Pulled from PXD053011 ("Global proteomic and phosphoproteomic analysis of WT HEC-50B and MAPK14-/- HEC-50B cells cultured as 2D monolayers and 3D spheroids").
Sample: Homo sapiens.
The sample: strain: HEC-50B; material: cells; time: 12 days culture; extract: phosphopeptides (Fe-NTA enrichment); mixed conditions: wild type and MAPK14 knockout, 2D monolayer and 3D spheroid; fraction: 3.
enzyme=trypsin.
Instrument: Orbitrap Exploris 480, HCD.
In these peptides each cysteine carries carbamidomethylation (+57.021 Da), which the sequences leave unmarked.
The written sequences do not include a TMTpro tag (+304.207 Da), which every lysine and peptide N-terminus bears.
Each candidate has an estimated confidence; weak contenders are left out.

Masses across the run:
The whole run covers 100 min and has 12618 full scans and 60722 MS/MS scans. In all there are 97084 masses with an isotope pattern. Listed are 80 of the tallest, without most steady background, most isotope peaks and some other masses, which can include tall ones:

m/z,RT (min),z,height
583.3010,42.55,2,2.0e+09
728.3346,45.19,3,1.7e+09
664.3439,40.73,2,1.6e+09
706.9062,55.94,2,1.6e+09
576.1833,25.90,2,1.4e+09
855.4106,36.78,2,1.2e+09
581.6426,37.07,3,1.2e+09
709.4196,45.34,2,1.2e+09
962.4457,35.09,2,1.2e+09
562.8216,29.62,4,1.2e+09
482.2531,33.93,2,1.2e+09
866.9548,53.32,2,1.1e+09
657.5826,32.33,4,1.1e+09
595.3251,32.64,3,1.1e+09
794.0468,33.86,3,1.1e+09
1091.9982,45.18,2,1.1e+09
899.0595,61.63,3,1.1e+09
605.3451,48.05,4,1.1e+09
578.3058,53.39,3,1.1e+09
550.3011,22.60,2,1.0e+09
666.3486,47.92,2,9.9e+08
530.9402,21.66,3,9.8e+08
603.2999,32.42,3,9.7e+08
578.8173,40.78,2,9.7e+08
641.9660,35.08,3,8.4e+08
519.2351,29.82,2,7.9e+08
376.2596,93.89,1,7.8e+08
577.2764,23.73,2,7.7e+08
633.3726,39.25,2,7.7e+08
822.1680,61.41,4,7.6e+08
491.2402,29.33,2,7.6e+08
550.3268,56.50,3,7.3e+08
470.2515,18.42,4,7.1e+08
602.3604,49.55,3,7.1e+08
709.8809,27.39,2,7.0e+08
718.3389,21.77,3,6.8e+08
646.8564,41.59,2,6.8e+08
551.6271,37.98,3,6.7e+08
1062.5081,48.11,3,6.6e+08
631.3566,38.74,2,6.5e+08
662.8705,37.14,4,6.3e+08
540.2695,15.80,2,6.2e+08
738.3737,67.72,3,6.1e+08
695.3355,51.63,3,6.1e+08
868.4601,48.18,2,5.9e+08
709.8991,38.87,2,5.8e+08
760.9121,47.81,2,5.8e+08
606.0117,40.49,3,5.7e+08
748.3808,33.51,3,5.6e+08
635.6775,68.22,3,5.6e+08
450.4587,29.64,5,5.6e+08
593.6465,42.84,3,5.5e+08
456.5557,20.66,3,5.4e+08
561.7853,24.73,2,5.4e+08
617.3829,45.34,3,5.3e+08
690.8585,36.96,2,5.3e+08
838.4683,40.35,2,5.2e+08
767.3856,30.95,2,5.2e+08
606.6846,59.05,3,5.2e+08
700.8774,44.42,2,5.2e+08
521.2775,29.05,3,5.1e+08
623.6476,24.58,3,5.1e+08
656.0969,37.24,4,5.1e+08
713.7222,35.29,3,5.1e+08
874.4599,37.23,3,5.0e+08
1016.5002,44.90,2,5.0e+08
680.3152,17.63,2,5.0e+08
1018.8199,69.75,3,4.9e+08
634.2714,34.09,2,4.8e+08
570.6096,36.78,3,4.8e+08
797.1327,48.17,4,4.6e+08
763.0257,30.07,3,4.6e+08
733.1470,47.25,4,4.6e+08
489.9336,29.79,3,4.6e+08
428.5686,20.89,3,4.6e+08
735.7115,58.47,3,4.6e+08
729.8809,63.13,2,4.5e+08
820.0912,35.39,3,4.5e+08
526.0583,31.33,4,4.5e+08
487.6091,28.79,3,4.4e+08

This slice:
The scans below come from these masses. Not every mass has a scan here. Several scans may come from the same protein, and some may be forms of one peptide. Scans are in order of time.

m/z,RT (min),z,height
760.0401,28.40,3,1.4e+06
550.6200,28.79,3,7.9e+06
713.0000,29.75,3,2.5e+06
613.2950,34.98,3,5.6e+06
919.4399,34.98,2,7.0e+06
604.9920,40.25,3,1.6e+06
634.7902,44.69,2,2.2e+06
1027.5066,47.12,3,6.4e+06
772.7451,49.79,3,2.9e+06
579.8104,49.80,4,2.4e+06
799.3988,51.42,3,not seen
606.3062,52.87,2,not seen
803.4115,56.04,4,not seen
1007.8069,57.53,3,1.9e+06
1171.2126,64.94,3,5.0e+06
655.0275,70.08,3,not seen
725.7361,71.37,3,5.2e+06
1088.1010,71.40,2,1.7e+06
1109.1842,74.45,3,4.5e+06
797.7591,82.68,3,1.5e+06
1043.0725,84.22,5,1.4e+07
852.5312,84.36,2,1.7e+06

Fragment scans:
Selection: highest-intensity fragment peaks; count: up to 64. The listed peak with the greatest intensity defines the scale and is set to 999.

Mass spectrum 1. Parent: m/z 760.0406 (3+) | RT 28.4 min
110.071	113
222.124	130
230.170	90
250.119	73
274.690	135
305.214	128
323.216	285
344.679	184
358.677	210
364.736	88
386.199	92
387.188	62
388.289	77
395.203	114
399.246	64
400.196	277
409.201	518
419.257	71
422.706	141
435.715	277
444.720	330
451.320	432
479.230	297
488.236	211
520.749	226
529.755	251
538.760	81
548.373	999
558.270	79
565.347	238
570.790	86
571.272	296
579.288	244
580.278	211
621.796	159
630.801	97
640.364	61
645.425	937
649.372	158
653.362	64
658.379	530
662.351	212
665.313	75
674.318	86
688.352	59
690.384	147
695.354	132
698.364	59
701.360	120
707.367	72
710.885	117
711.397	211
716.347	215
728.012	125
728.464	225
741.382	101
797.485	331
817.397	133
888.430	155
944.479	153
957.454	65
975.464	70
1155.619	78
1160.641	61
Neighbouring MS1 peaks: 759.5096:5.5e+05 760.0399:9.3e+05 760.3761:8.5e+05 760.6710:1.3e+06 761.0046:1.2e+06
Annotation: 548.373 [y2], 645.425 [y3], 409.201 [b4^2], 451.320 [y1], 444.720 [b5^2], 479.230 [b6-H2O^2], 323.216 [y3^2], 400.196 [b4-H2O^2], 435.715 [b5-H2O^2], 529.755 [b7-H2O^2], 579.288 [b2], 728.464 [y4-H2O], 716.347 [b3], 488.236 [b6^2], 580.278 [b8-H3PO4^2], 358.677 [b3^2], 888.430 [b5], 274.690 [y2^2], 817.397 [b4], 305.214 [intact tag], 110.071 [imm(H)], 630.801 [b9-H3PO4^2], 364.736 [y4-H2O^2], 674.318 [b10-H3PO4^2], 538.760 [b7^2], 419.257 [b1], 975.464 [b6], 957.454 [b6-H2O], 688.352 [a3]
Top hit: NCHTASTT(ph)TSSTPPK
Confidence: toss-up
Close rivals: NCHTAST(ph)TTSSTPPK [long shot]; NCHTASTTTSST(ph)PPK [long shot]; NCHTASTTT(ph)SSTPPK [long shot]

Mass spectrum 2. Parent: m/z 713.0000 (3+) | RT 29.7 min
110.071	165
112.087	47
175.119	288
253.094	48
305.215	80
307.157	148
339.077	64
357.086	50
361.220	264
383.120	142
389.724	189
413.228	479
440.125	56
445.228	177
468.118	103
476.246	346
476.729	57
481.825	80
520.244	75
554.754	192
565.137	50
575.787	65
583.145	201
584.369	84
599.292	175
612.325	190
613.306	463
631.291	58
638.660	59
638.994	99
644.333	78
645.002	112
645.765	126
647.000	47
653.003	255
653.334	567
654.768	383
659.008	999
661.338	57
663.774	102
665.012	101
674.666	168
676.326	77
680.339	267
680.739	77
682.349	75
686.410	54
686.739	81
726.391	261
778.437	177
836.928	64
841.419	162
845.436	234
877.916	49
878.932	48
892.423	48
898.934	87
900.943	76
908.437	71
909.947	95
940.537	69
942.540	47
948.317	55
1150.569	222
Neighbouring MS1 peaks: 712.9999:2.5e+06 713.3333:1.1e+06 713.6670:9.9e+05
Annotation: 413.228 [y7-CH4SO^2], 175.119 [y1], 680.339 [parent-H3PO4^3], 1150.569 [b8-H3PO4], 612.325 [y5-CH4SO], 389.724 [b4^2], 778.437 [b4], 445.228 [y7^2], 305.215 [intact tag], 676.326 [y5], 682.349 [b10-H3PO4^2], 575.787 [b8-H3PO4^2], 631.291 [y11-H3PO4^2], 112.087 [imm(R-NH3)]
Top hit: TRTDS(ph)TSDGRPAWM(ox)R
Confidence: toss-up
Close rivals: TRTDSTS(ph)DGRPAWM(ox)R [long shot]; TRTDST(ph)SDGRPAWM(ox)R [long shot]

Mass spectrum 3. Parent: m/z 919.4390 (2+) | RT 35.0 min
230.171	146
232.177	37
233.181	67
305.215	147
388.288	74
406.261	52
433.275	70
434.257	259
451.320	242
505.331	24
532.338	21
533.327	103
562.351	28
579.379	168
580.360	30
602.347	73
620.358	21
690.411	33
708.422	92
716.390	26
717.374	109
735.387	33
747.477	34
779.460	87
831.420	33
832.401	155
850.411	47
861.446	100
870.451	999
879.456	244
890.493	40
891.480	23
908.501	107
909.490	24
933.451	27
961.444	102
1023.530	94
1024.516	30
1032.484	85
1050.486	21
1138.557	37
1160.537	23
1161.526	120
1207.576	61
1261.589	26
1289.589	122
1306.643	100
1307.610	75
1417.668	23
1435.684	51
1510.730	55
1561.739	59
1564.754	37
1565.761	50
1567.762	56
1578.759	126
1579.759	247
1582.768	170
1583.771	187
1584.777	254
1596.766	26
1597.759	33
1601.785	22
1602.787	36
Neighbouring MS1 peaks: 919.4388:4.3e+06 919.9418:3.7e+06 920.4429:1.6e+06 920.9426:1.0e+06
Annotation: 870.451 [parent-H3PO4^2], 434.257 [b1], 451.320 [y1], 832.401 [y4], 305.215 [intact tag], 1289.589 [b9-H3PO4], 1161.526 [y7], 961.444 [y5], 1306.643 [y9-H3PO4], 1032.484 [y6], 406.261 [a1]
Top hit: EENEAES(ph)DVK
Confidence: near certain
Close rivals: none close

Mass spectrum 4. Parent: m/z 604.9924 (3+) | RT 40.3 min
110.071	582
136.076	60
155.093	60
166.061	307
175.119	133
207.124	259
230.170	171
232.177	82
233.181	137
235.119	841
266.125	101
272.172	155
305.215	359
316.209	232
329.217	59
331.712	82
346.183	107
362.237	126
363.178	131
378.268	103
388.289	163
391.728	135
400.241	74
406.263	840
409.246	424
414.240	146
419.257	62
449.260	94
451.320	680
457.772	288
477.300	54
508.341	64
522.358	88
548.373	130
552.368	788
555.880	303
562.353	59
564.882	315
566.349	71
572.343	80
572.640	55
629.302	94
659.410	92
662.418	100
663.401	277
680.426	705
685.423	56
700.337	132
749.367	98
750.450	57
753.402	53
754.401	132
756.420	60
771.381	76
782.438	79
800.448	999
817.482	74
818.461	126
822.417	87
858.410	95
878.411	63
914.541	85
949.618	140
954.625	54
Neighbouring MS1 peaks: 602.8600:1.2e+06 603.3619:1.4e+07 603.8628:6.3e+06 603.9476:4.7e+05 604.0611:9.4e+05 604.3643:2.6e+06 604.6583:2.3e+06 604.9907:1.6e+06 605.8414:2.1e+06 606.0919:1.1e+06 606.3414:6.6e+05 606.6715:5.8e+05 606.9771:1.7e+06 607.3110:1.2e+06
Annotation: 800.448 [b5-H3PO4], 235.119 [internal PH], 406.263 [b1], 552.368 [y2], 680.426 [y3], 451.320 [y1], 110.071 [imm(H)], 409.246 [y4^2], 305.215 [intact tag], 457.772 [y5^2], 663.401 [y3-NH3], 207.124 [internal PH-CO], 363.178 [internal PHQ], 378.268 [a1], 266.125 [internal HQ], 662.418 [y3-H2O], 449.260 [y5-NH3^2], 914.541 [y5], 331.712 [y3-H2O^2], 400.241 [y4-H2O^2], 817.482 [y4], 685.423 [b4-H3PO4]
Top hit: TPS(ph)LDPHQTK via the M+1 peak
Confidence: near certain
Close rivals: none close

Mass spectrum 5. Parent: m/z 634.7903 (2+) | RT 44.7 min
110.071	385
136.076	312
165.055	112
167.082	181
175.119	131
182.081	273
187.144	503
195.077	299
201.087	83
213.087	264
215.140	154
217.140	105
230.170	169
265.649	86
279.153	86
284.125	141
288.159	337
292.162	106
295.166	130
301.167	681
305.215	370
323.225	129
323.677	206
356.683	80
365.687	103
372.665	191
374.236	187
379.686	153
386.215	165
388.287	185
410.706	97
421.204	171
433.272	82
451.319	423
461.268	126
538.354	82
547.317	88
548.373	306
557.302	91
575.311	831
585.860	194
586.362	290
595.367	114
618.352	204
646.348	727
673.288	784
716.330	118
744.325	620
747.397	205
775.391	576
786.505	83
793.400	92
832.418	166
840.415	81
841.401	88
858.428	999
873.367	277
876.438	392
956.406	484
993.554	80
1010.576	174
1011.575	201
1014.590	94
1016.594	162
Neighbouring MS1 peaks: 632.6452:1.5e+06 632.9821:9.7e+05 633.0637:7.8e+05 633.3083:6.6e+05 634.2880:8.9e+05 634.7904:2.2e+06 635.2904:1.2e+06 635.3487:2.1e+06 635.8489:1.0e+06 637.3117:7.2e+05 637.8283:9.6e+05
Annotation: 575.311 [b3-H3PO4], 673.288 [b3], 646.348 [b4-H3PO4], 744.325 [b4], 775.391 [b5-H3PO4], 956.406 [b6-H2O], 876.438 [b6-H3PO4], 305.215 [intact tag], 136.076 [imm(Y)], 873.367 [b5], 182.081 [y1], 295.166 [y2], 461.268 [b2-H3PO4], 716.330 [a4]
Top hit: S(ph)SNAETLY
Confidence: likely
Close rivals: SS(ph)NAETLY [long shot]

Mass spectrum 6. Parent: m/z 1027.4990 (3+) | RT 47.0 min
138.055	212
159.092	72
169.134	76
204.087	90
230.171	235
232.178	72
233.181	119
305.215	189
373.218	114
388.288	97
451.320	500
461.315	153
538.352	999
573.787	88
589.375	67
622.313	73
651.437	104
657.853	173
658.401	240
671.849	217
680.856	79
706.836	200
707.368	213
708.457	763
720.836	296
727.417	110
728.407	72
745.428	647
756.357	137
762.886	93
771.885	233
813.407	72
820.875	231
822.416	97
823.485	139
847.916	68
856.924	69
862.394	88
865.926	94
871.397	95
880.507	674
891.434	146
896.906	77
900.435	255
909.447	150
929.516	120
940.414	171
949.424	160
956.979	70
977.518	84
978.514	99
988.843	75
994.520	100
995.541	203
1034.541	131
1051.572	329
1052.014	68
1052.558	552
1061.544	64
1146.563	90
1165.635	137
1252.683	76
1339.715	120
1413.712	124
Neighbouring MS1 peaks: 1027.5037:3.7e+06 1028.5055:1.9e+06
Annotation: 538.352 [y2], 708.457 [y4], 880.507 [y6], 745.428 [b4-H2O], 1052.558 [y8], 451.320 [y1], 720.836 [b10^2], 658.401 [b3-H2O], 771.885 [b12-H3PO4^2], 820.875 [b12^2], 671.849 [b10-H3PO4^2], 707.368 [b11-H3PO4^2], 995.541 [y7], 305.215 [intact tag], 949.424 [b15-H2O^2], 461.315 [b1], 909.447 [b15-H3PO4^2], 823.485 [y5], 1165.635 [y9], 756.357 [b11^2], 1034.541 [y8-H2O], 1413.712 [b11-H3PO4], 1339.715 [y11], 929.516 [b6-H3PO4], 373.218 [b4-H2O^2], 651.437 [y3], 978.514 [y7-NH3], 822.416 [b13-H3PO4^2], 871.397 [b13^2], 865.926 [b14-H3PO4^2], 1146.563 [b8-H3PO4], 862.394 [b13-H2O^2], 573.787 [b8-H3PO4^2], 977.518 [y7-H2O], 622.313 [b9-H3PO4^2], 1052.014 [b18-H3PO4^2], 589.375 [b2]
Top hit: RQSSPS(ph)CGPVAETSSIGN(deam)GDGISK
Confidence: very likely
Close rivals: none close

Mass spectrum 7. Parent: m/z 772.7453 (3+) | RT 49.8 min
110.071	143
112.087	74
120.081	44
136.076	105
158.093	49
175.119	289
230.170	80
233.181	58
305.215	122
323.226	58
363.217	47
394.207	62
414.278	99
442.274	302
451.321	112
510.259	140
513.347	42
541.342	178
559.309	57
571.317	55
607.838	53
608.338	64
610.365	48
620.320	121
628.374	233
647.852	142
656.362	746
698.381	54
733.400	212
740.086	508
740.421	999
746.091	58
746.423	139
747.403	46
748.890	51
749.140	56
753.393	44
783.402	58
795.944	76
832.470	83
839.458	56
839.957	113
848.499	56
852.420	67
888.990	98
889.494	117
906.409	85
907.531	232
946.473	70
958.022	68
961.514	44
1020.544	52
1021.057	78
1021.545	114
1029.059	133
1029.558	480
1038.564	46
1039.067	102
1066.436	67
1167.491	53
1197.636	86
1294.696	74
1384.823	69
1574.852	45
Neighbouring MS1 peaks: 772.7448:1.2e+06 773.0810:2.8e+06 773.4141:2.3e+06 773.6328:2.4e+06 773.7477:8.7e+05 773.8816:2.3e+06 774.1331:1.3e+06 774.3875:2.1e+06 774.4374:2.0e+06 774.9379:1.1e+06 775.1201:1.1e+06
Annotation: 740.421 [parent-H3PO4^3 isotope], 656.362 [y11^2], 740.086 [parent-H3PO4^3], 442.274 [b1], 175.119 [y1], 628.374 [b3], 907.531 [b6-H3PO4], 733.400 [y6], 541.342 [b2], 110.071 [imm(H)], 647.852 [y11-NH3^2], 305.215 [intact tag], 136.076 [imm(Y)], 414.278 [a1], 1197.636 [y10-NH3], 832.470 [y7], 795.944 [y14-H3PO4^2], 1294.696 [y11-NH3], 112.087 [imm(R-NH3)], 608.338 [y10^2 isotope], 559.309 [y9^2], 848.499 [b13-H3PO4^2], 839.458 [y15-H3PO4^2], 607.838 [y10^2], 158.093 [y1-NH3], 610.365 [b3-H2O], 363.217 [b4^2], 961.514 [y8], 513.347 [a2]
Top hit: HVSPVT(ph)PPREVPIYANR
Confidence: near certain
Close rivals: none close

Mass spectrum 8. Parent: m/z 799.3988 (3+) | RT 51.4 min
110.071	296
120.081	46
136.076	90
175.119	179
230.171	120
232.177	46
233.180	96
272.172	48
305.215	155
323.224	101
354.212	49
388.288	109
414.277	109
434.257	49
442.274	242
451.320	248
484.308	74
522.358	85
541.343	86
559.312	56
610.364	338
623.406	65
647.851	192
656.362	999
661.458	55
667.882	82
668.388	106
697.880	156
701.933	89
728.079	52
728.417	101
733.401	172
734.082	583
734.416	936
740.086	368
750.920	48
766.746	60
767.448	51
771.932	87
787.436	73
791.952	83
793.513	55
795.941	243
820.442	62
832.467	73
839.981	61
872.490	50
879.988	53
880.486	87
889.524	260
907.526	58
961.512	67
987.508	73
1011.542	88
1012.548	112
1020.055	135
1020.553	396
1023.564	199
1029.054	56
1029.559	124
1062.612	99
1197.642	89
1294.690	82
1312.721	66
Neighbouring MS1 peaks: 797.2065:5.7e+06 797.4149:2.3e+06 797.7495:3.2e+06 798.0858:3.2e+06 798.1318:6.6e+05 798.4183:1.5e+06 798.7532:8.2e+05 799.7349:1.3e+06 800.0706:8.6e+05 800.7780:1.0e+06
Against scan 7, the neutral mass is about 79.96 Da heavier. Recurring here: that scan's b1, b2, y1, y6, y7, y8, y9^2 and y11^2.
Annotation: 656.362 [y11^2], 610.364 [b3-H3PO4], 110.071 [imm(H)], 795.941 [y14-H3PO4^2], 442.274 [b1], 647.851 [y11-NH3^2], 175.119 [y1], 733.401 [y6], 697.880 [y12-H3PO4^2], 305.215 [intact tag], 414.277 [a1], 136.076 [imm(Y)], 1197.642 [y10-NH3], 541.343 [b2], 1294.690 [y11-NH3], 832.467 [y7], 987.508 [b6-H3PO4], 961.512 [y8], 766.746 [parent-H3PO4^3], 559.312 [y9^2], 354.212 [b4-H3PO4^2]
Top hit: HVS(ph)PVT(ph)PPREVPIYANR
Confidence: near certain
Close rivals: none close

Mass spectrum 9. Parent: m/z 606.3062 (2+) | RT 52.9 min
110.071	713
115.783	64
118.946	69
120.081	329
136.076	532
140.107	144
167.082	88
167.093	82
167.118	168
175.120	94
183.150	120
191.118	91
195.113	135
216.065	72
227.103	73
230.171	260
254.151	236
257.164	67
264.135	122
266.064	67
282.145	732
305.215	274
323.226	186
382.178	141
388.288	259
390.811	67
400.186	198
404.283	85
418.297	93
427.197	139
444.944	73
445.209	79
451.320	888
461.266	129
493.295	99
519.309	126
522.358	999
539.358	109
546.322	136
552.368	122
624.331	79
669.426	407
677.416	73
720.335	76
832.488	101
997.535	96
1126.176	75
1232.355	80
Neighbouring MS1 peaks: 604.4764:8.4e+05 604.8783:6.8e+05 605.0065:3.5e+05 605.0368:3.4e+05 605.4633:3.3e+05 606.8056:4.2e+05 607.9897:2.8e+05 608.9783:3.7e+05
Annotation: nothing assigned
Top hit: no confident match

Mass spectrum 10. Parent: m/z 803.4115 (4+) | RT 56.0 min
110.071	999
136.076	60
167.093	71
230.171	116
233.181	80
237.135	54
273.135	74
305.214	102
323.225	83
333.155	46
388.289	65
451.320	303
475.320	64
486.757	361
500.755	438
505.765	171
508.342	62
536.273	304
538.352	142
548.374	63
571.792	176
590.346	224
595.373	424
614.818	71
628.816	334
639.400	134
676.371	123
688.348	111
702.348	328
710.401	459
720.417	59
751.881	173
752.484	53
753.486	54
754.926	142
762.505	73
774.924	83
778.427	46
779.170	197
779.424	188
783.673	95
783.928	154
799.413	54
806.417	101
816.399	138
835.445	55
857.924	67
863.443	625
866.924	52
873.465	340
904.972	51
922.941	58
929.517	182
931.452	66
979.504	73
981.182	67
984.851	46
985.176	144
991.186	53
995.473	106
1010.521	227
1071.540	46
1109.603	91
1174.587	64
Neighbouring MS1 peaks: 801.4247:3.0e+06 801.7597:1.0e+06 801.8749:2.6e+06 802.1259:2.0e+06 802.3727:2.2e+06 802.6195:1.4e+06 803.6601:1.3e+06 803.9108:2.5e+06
Annotation: 110.071 [imm(H)], 863.443 [b6], 500.755 [b7^2], 595.373 [y3], 628.816 [b10^2], 702.348 [b11^2], 536.273 [b8^2], 451.320 [y1], 590.346 [b3], 571.792 [b9^2], 751.881 [b12^2], 538.352 [y2], 816.399 [b13^2], 995.473 [b16^2], 305.214 [intact tag], 806.417 [b5], 857.924 [b14-H2O^2], 931.452 [b15^2], 475.320 [b2], 136.076 [imm(Y)], 922.941 [b15-NH3^2], 835.445 [a6], 237.135 [internal VH], 866.924 [b14^2], 1071.540 [b8], 778.427 [a5], 333.155 [internal ANF]
Top hit: GIDSEGHAANFVETEQIVHYNGSK
Confidence: near certain
Close rivals: none close

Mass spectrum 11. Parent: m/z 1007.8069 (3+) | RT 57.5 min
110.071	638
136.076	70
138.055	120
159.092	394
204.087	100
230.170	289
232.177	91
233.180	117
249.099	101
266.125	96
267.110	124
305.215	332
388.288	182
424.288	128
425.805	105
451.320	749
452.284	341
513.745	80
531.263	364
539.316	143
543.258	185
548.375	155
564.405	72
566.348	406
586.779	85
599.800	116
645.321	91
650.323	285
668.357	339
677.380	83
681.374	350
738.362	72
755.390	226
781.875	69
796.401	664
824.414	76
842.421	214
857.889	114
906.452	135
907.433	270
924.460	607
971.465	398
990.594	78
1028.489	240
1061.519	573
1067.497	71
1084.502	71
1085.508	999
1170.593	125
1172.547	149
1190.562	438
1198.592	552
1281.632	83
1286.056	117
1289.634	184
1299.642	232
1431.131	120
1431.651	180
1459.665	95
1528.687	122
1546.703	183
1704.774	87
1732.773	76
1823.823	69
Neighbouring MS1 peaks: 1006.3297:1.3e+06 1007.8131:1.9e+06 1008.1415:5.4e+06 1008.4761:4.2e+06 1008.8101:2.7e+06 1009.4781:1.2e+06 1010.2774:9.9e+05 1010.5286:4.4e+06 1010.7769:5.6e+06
Annotation: 1085.508 [b8], 451.320 [y1], 796.401 [y4], 110.071 [imm(H)], 924.460 [y5], 1061.519 [y6], 1198.592 [b9], 1190.562 [y7], 566.348 [y2], 971.465 [b6], 159.092 [imm(W)], 531.263 [y6^2], 681.374 [y3], 452.284 [b1], 668.357 [b3], 305.215 [intact tag], 907.433 [y5-NH3], 1028.489 [b7], 1299.642 [b10], 755.390 [b4], 842.421 [b5], 1289.634 [y8], 1546.703 [b12], 1172.547 [y7-H2O], 539.316 [b2], 906.452 [y5-H2O], 424.288 [a1], 1170.593 [a9], 267.110 [internal EH], 1528.687 [b12-H2O], 1286.056 [b20^2], 249.099 [internal EH-H2O], 266.125 [internal HQ], 1459.665 [b11], 645.321 [y8^2], 1704.774 [y11-H2O], 586.779 [y7-H2O^2], 1281.632 [b10-H2O], 1732.773 [b13], 824.414 [b5-H2O], 738.362 [y9^2], 1067.497 [b8-H2O], 781.875 [y10^2], 1823.823 [y12]
Top hit: FSESSEGGITCSWVEHQDDDK
Confidence: near certain
Close rivals: none close

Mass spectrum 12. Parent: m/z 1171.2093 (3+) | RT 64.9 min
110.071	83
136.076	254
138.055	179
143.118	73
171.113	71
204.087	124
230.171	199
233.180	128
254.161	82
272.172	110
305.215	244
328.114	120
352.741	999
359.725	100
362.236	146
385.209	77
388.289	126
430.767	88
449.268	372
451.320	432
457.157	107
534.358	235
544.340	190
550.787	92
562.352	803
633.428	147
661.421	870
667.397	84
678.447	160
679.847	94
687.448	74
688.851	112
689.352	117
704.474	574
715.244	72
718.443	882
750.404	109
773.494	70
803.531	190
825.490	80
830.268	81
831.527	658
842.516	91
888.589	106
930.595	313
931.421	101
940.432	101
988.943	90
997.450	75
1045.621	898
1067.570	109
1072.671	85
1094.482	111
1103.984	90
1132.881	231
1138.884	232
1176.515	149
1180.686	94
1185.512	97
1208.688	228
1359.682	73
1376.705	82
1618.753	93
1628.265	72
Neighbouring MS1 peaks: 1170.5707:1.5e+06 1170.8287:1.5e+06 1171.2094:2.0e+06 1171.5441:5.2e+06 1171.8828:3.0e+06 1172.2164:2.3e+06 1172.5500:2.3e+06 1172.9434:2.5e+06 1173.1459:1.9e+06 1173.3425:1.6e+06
Annotation: 352.741 [y3^2], 1045.621 [b8], 718.443 [b5], 661.421 [b4], 562.352 [b3], 831.527 [b6], 704.474 [y3], 451.320 [y1], 449.268 [b2], 930.595 [b7], 136.076 [imm(Y)], 305.215 [intact tag], 534.358 [a3], 1208.688 [b9], 544.340 [b3-H2O], 803.531 [a6], 633.428 [a4], 362.236 [b1], 328.114 [internal PDD], 689.352 [y9-H3PO4^2 isotope], 688.851 [y9-H3PO4^2], 457.157 [internal PDDE], 1180.686 [a9], 430.767 [y5-H3PO4^2], 1376.705 [y9-H3PO4], 254.161 [internal PR], 385.209 [internal GLVD], 997.450 [y14-H3PO4^2], 687.448 [y3-NH3], 143.118 [internal GL-CO], 715.244 [internal PDDEEE], 171.113 [internal GL], 773.494 [y4-H3PO4]
Top hit: GSLVGLVDYPDDEEEDEEEESS(ph)PRK
Confidence: near certain
Close rivals: none close

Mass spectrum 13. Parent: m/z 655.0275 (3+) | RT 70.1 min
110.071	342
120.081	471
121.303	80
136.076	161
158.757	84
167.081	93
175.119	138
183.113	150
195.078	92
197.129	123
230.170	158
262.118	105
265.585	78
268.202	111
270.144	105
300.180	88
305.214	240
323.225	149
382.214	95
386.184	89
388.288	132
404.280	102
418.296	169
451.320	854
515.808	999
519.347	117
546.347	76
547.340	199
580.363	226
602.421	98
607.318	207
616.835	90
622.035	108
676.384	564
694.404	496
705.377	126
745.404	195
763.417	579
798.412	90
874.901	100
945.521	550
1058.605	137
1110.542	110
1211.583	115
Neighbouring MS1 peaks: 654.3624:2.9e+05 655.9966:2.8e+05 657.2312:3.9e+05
Annotation: 451.320 [y1], 763.417 [b4], 676.384 [b3], 945.521 [b6-H3PO4], 694.404 [y3], 305.214 [intact tag], 580.363 [y2], 547.340 [b2], 745.404 [b4-H2O], 418.296 [b1], 1058.605 [b7-H3PO4], 519.347 [a2]
Top hit: LEESLS(ph)IINEK
Confidence: near certain
Close rivals: none close

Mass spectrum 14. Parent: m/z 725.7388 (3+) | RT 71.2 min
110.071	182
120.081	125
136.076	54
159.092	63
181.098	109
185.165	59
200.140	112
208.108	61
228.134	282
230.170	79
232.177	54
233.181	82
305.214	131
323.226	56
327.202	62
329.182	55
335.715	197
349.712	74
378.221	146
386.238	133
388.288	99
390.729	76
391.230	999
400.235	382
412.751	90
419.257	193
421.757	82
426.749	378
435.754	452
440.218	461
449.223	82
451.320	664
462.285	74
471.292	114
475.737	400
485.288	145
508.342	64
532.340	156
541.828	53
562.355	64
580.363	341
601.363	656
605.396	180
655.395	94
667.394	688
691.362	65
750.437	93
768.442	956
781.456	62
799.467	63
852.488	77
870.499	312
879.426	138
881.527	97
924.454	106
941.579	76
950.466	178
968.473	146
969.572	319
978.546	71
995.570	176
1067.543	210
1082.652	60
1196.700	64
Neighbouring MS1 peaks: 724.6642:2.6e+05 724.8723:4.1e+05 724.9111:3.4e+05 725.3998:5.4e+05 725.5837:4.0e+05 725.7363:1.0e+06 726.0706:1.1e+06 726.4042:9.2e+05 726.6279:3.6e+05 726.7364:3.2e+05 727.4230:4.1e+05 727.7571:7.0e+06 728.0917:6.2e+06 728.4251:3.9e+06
Annotation: 768.442 [y4], 667.394 [y3], 451.320 [y1], 601.363 [b3-H3PO4], 580.363 [y2], 969.572 [b7-H3PO4], 870.499 [b6-H3PO4], 228.134 [internal IN], 1067.543 [b7], 419.257 [b1], 950.466 [b6-H2O], 995.570 [y6], 532.340 [b2], 968.473 [b6], 879.426 [b5-H2O], 305.214 [intact tag], 200.140 [internal IN-CO], 881.527 [y5], 750.437 [y4-H2O], 978.546 [y6-NH3], 1196.700 [b9-H3PO4], 562.355 [y2-H2O], 799.467 [b5-H3PO4], 327.202 [internal VIN], 1082.652 [b8-H3PO4], 329.182 [internal NIT]
Top hit: NLS(ph)PTAVINITSEK
Confidence: near certain
Close rivals: none close

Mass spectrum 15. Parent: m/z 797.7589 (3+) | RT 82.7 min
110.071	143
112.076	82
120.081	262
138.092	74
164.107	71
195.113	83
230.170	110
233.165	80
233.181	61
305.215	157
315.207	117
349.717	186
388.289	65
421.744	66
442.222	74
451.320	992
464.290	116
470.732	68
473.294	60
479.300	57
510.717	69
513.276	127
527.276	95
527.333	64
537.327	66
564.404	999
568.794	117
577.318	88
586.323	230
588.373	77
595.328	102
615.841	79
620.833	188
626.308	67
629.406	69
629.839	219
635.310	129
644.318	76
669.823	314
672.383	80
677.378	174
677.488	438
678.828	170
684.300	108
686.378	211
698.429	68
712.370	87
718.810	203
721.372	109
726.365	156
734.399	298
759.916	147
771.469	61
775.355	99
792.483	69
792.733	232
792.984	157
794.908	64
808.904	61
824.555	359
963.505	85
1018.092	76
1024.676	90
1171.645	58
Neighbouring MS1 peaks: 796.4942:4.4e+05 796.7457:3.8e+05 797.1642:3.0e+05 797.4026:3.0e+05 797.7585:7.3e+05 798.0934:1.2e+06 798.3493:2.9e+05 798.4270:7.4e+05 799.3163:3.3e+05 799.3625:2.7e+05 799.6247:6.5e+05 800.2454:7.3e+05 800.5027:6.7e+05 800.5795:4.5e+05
Annotation: 564.404 [y2], 451.320 [y1], 677.488 [y3], 824.555 [y4], 120.081 [imm(F)], 718.810 [b10-H2O^2], 678.828 [b10-H3PO4^2], 305.215 [intact tag], 635.310 [b9-H3PO4^2], 315.207 [b3-H3PO4^2], 684.300 [b9^2], 775.355 [b11-H2O^2], 527.276 [b7-H3PO4^2], 1024.676 [y6], 644.318 [y14^3], 442.222 [b5-H3PO4^2], 629.406 [b3-H3PO4], 510.717 [b6-H2O^2], 470.732 [b6-H3PO4^2], 808.904 [b12-H3PO4^2]
Top hit: RVS(ph)SS(ph)GLTDSLFILK
Confidence: toss-up
Close rivals: RVS(ph)S(ph)SGLTDSLFILK [toss-up]

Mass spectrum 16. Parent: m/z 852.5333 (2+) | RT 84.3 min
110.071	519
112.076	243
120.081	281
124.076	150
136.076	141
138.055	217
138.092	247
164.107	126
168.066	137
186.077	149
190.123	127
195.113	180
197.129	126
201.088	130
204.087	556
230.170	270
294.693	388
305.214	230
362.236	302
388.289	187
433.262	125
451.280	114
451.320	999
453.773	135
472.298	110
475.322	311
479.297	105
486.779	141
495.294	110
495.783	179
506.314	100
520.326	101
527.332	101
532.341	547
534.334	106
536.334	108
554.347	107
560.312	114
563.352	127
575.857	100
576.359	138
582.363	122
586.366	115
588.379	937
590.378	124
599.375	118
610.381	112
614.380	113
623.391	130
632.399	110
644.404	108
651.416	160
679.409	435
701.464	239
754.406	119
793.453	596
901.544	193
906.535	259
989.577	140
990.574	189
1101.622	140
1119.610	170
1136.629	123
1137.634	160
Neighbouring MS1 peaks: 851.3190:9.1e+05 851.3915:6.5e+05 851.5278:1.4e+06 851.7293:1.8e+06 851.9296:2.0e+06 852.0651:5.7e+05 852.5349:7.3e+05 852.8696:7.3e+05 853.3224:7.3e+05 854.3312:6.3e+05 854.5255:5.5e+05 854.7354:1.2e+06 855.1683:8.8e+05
Annotation: nothing assigned
Top hit: not identified

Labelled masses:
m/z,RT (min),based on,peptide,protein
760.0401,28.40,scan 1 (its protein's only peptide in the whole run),NCHTASTT(ph)TSSTPPK (site uncertain),GPSM2 (rests on one peptide)
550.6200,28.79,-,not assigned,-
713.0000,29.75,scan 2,TRTDS(ph)TSDGRPAWM(ox)R (site uncertain),DYNC1H1
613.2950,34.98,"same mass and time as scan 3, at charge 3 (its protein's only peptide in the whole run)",EENEAES(ph)DVK,PRIM1 (rests on one peptide)
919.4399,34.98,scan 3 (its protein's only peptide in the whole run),EENEAES(ph)DVK,PRIM1 (rests on one peptide)
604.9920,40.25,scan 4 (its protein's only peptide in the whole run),TPS(ph)LDPHQTK via the M+1 peak,STAT2 (rests on one peptide)
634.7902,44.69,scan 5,S(ph)SNAETLY (site uncertain),PSME3
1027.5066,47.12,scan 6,RQSSPS(ph)CGPVAETSSIGN(deam)GDGISK,MAP4K5
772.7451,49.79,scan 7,HVSPVT(ph)PPREVPIYANR,ADAM9
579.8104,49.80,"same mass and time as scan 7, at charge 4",HVSPVT(ph)PPREVPIYANR,ADAM9
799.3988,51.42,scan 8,HVS(ph)PVT(ph)PPREVPIYANR,ADAM9
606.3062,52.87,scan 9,not assigned,-
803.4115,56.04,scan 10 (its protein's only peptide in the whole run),GIDSEGHAANFVETEQIVHYNGSK,SACM1L (rests on one peptide)
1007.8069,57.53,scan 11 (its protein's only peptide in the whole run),FSESSEGGITCSWVEHQDDDK,STAT2 (rests on one peptide)
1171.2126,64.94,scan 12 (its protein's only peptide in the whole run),GSLVGLVDYPDDEEEDEEEESS(ph)PRK,PPP4R3B (rests on one peptide)
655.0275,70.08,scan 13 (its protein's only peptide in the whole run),LEESLS(ph)IINEK,PPP1R21 (rests on one peptide)
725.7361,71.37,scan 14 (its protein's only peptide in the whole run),NLS(ph)PTAVINITSEK,APBB2 (rests on one peptide)
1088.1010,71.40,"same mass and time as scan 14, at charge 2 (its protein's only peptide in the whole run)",NLS(ph)PTAVINITSEK,APBB2 (rests on one peptide)
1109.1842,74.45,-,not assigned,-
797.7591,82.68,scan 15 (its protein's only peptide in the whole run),RVS(ph)SS(ph)GLTDSLFILK (site uncertain),DENND1B (rests on one peptide)
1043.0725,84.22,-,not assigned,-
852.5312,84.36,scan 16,not assigned,-

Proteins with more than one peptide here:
- Scans 4 and 11: 2 peptides of Signal transducer and activator of transcription 2 (STAT2, P52630). These scans cover residues 185-194 and 602-622 of its 851 residues.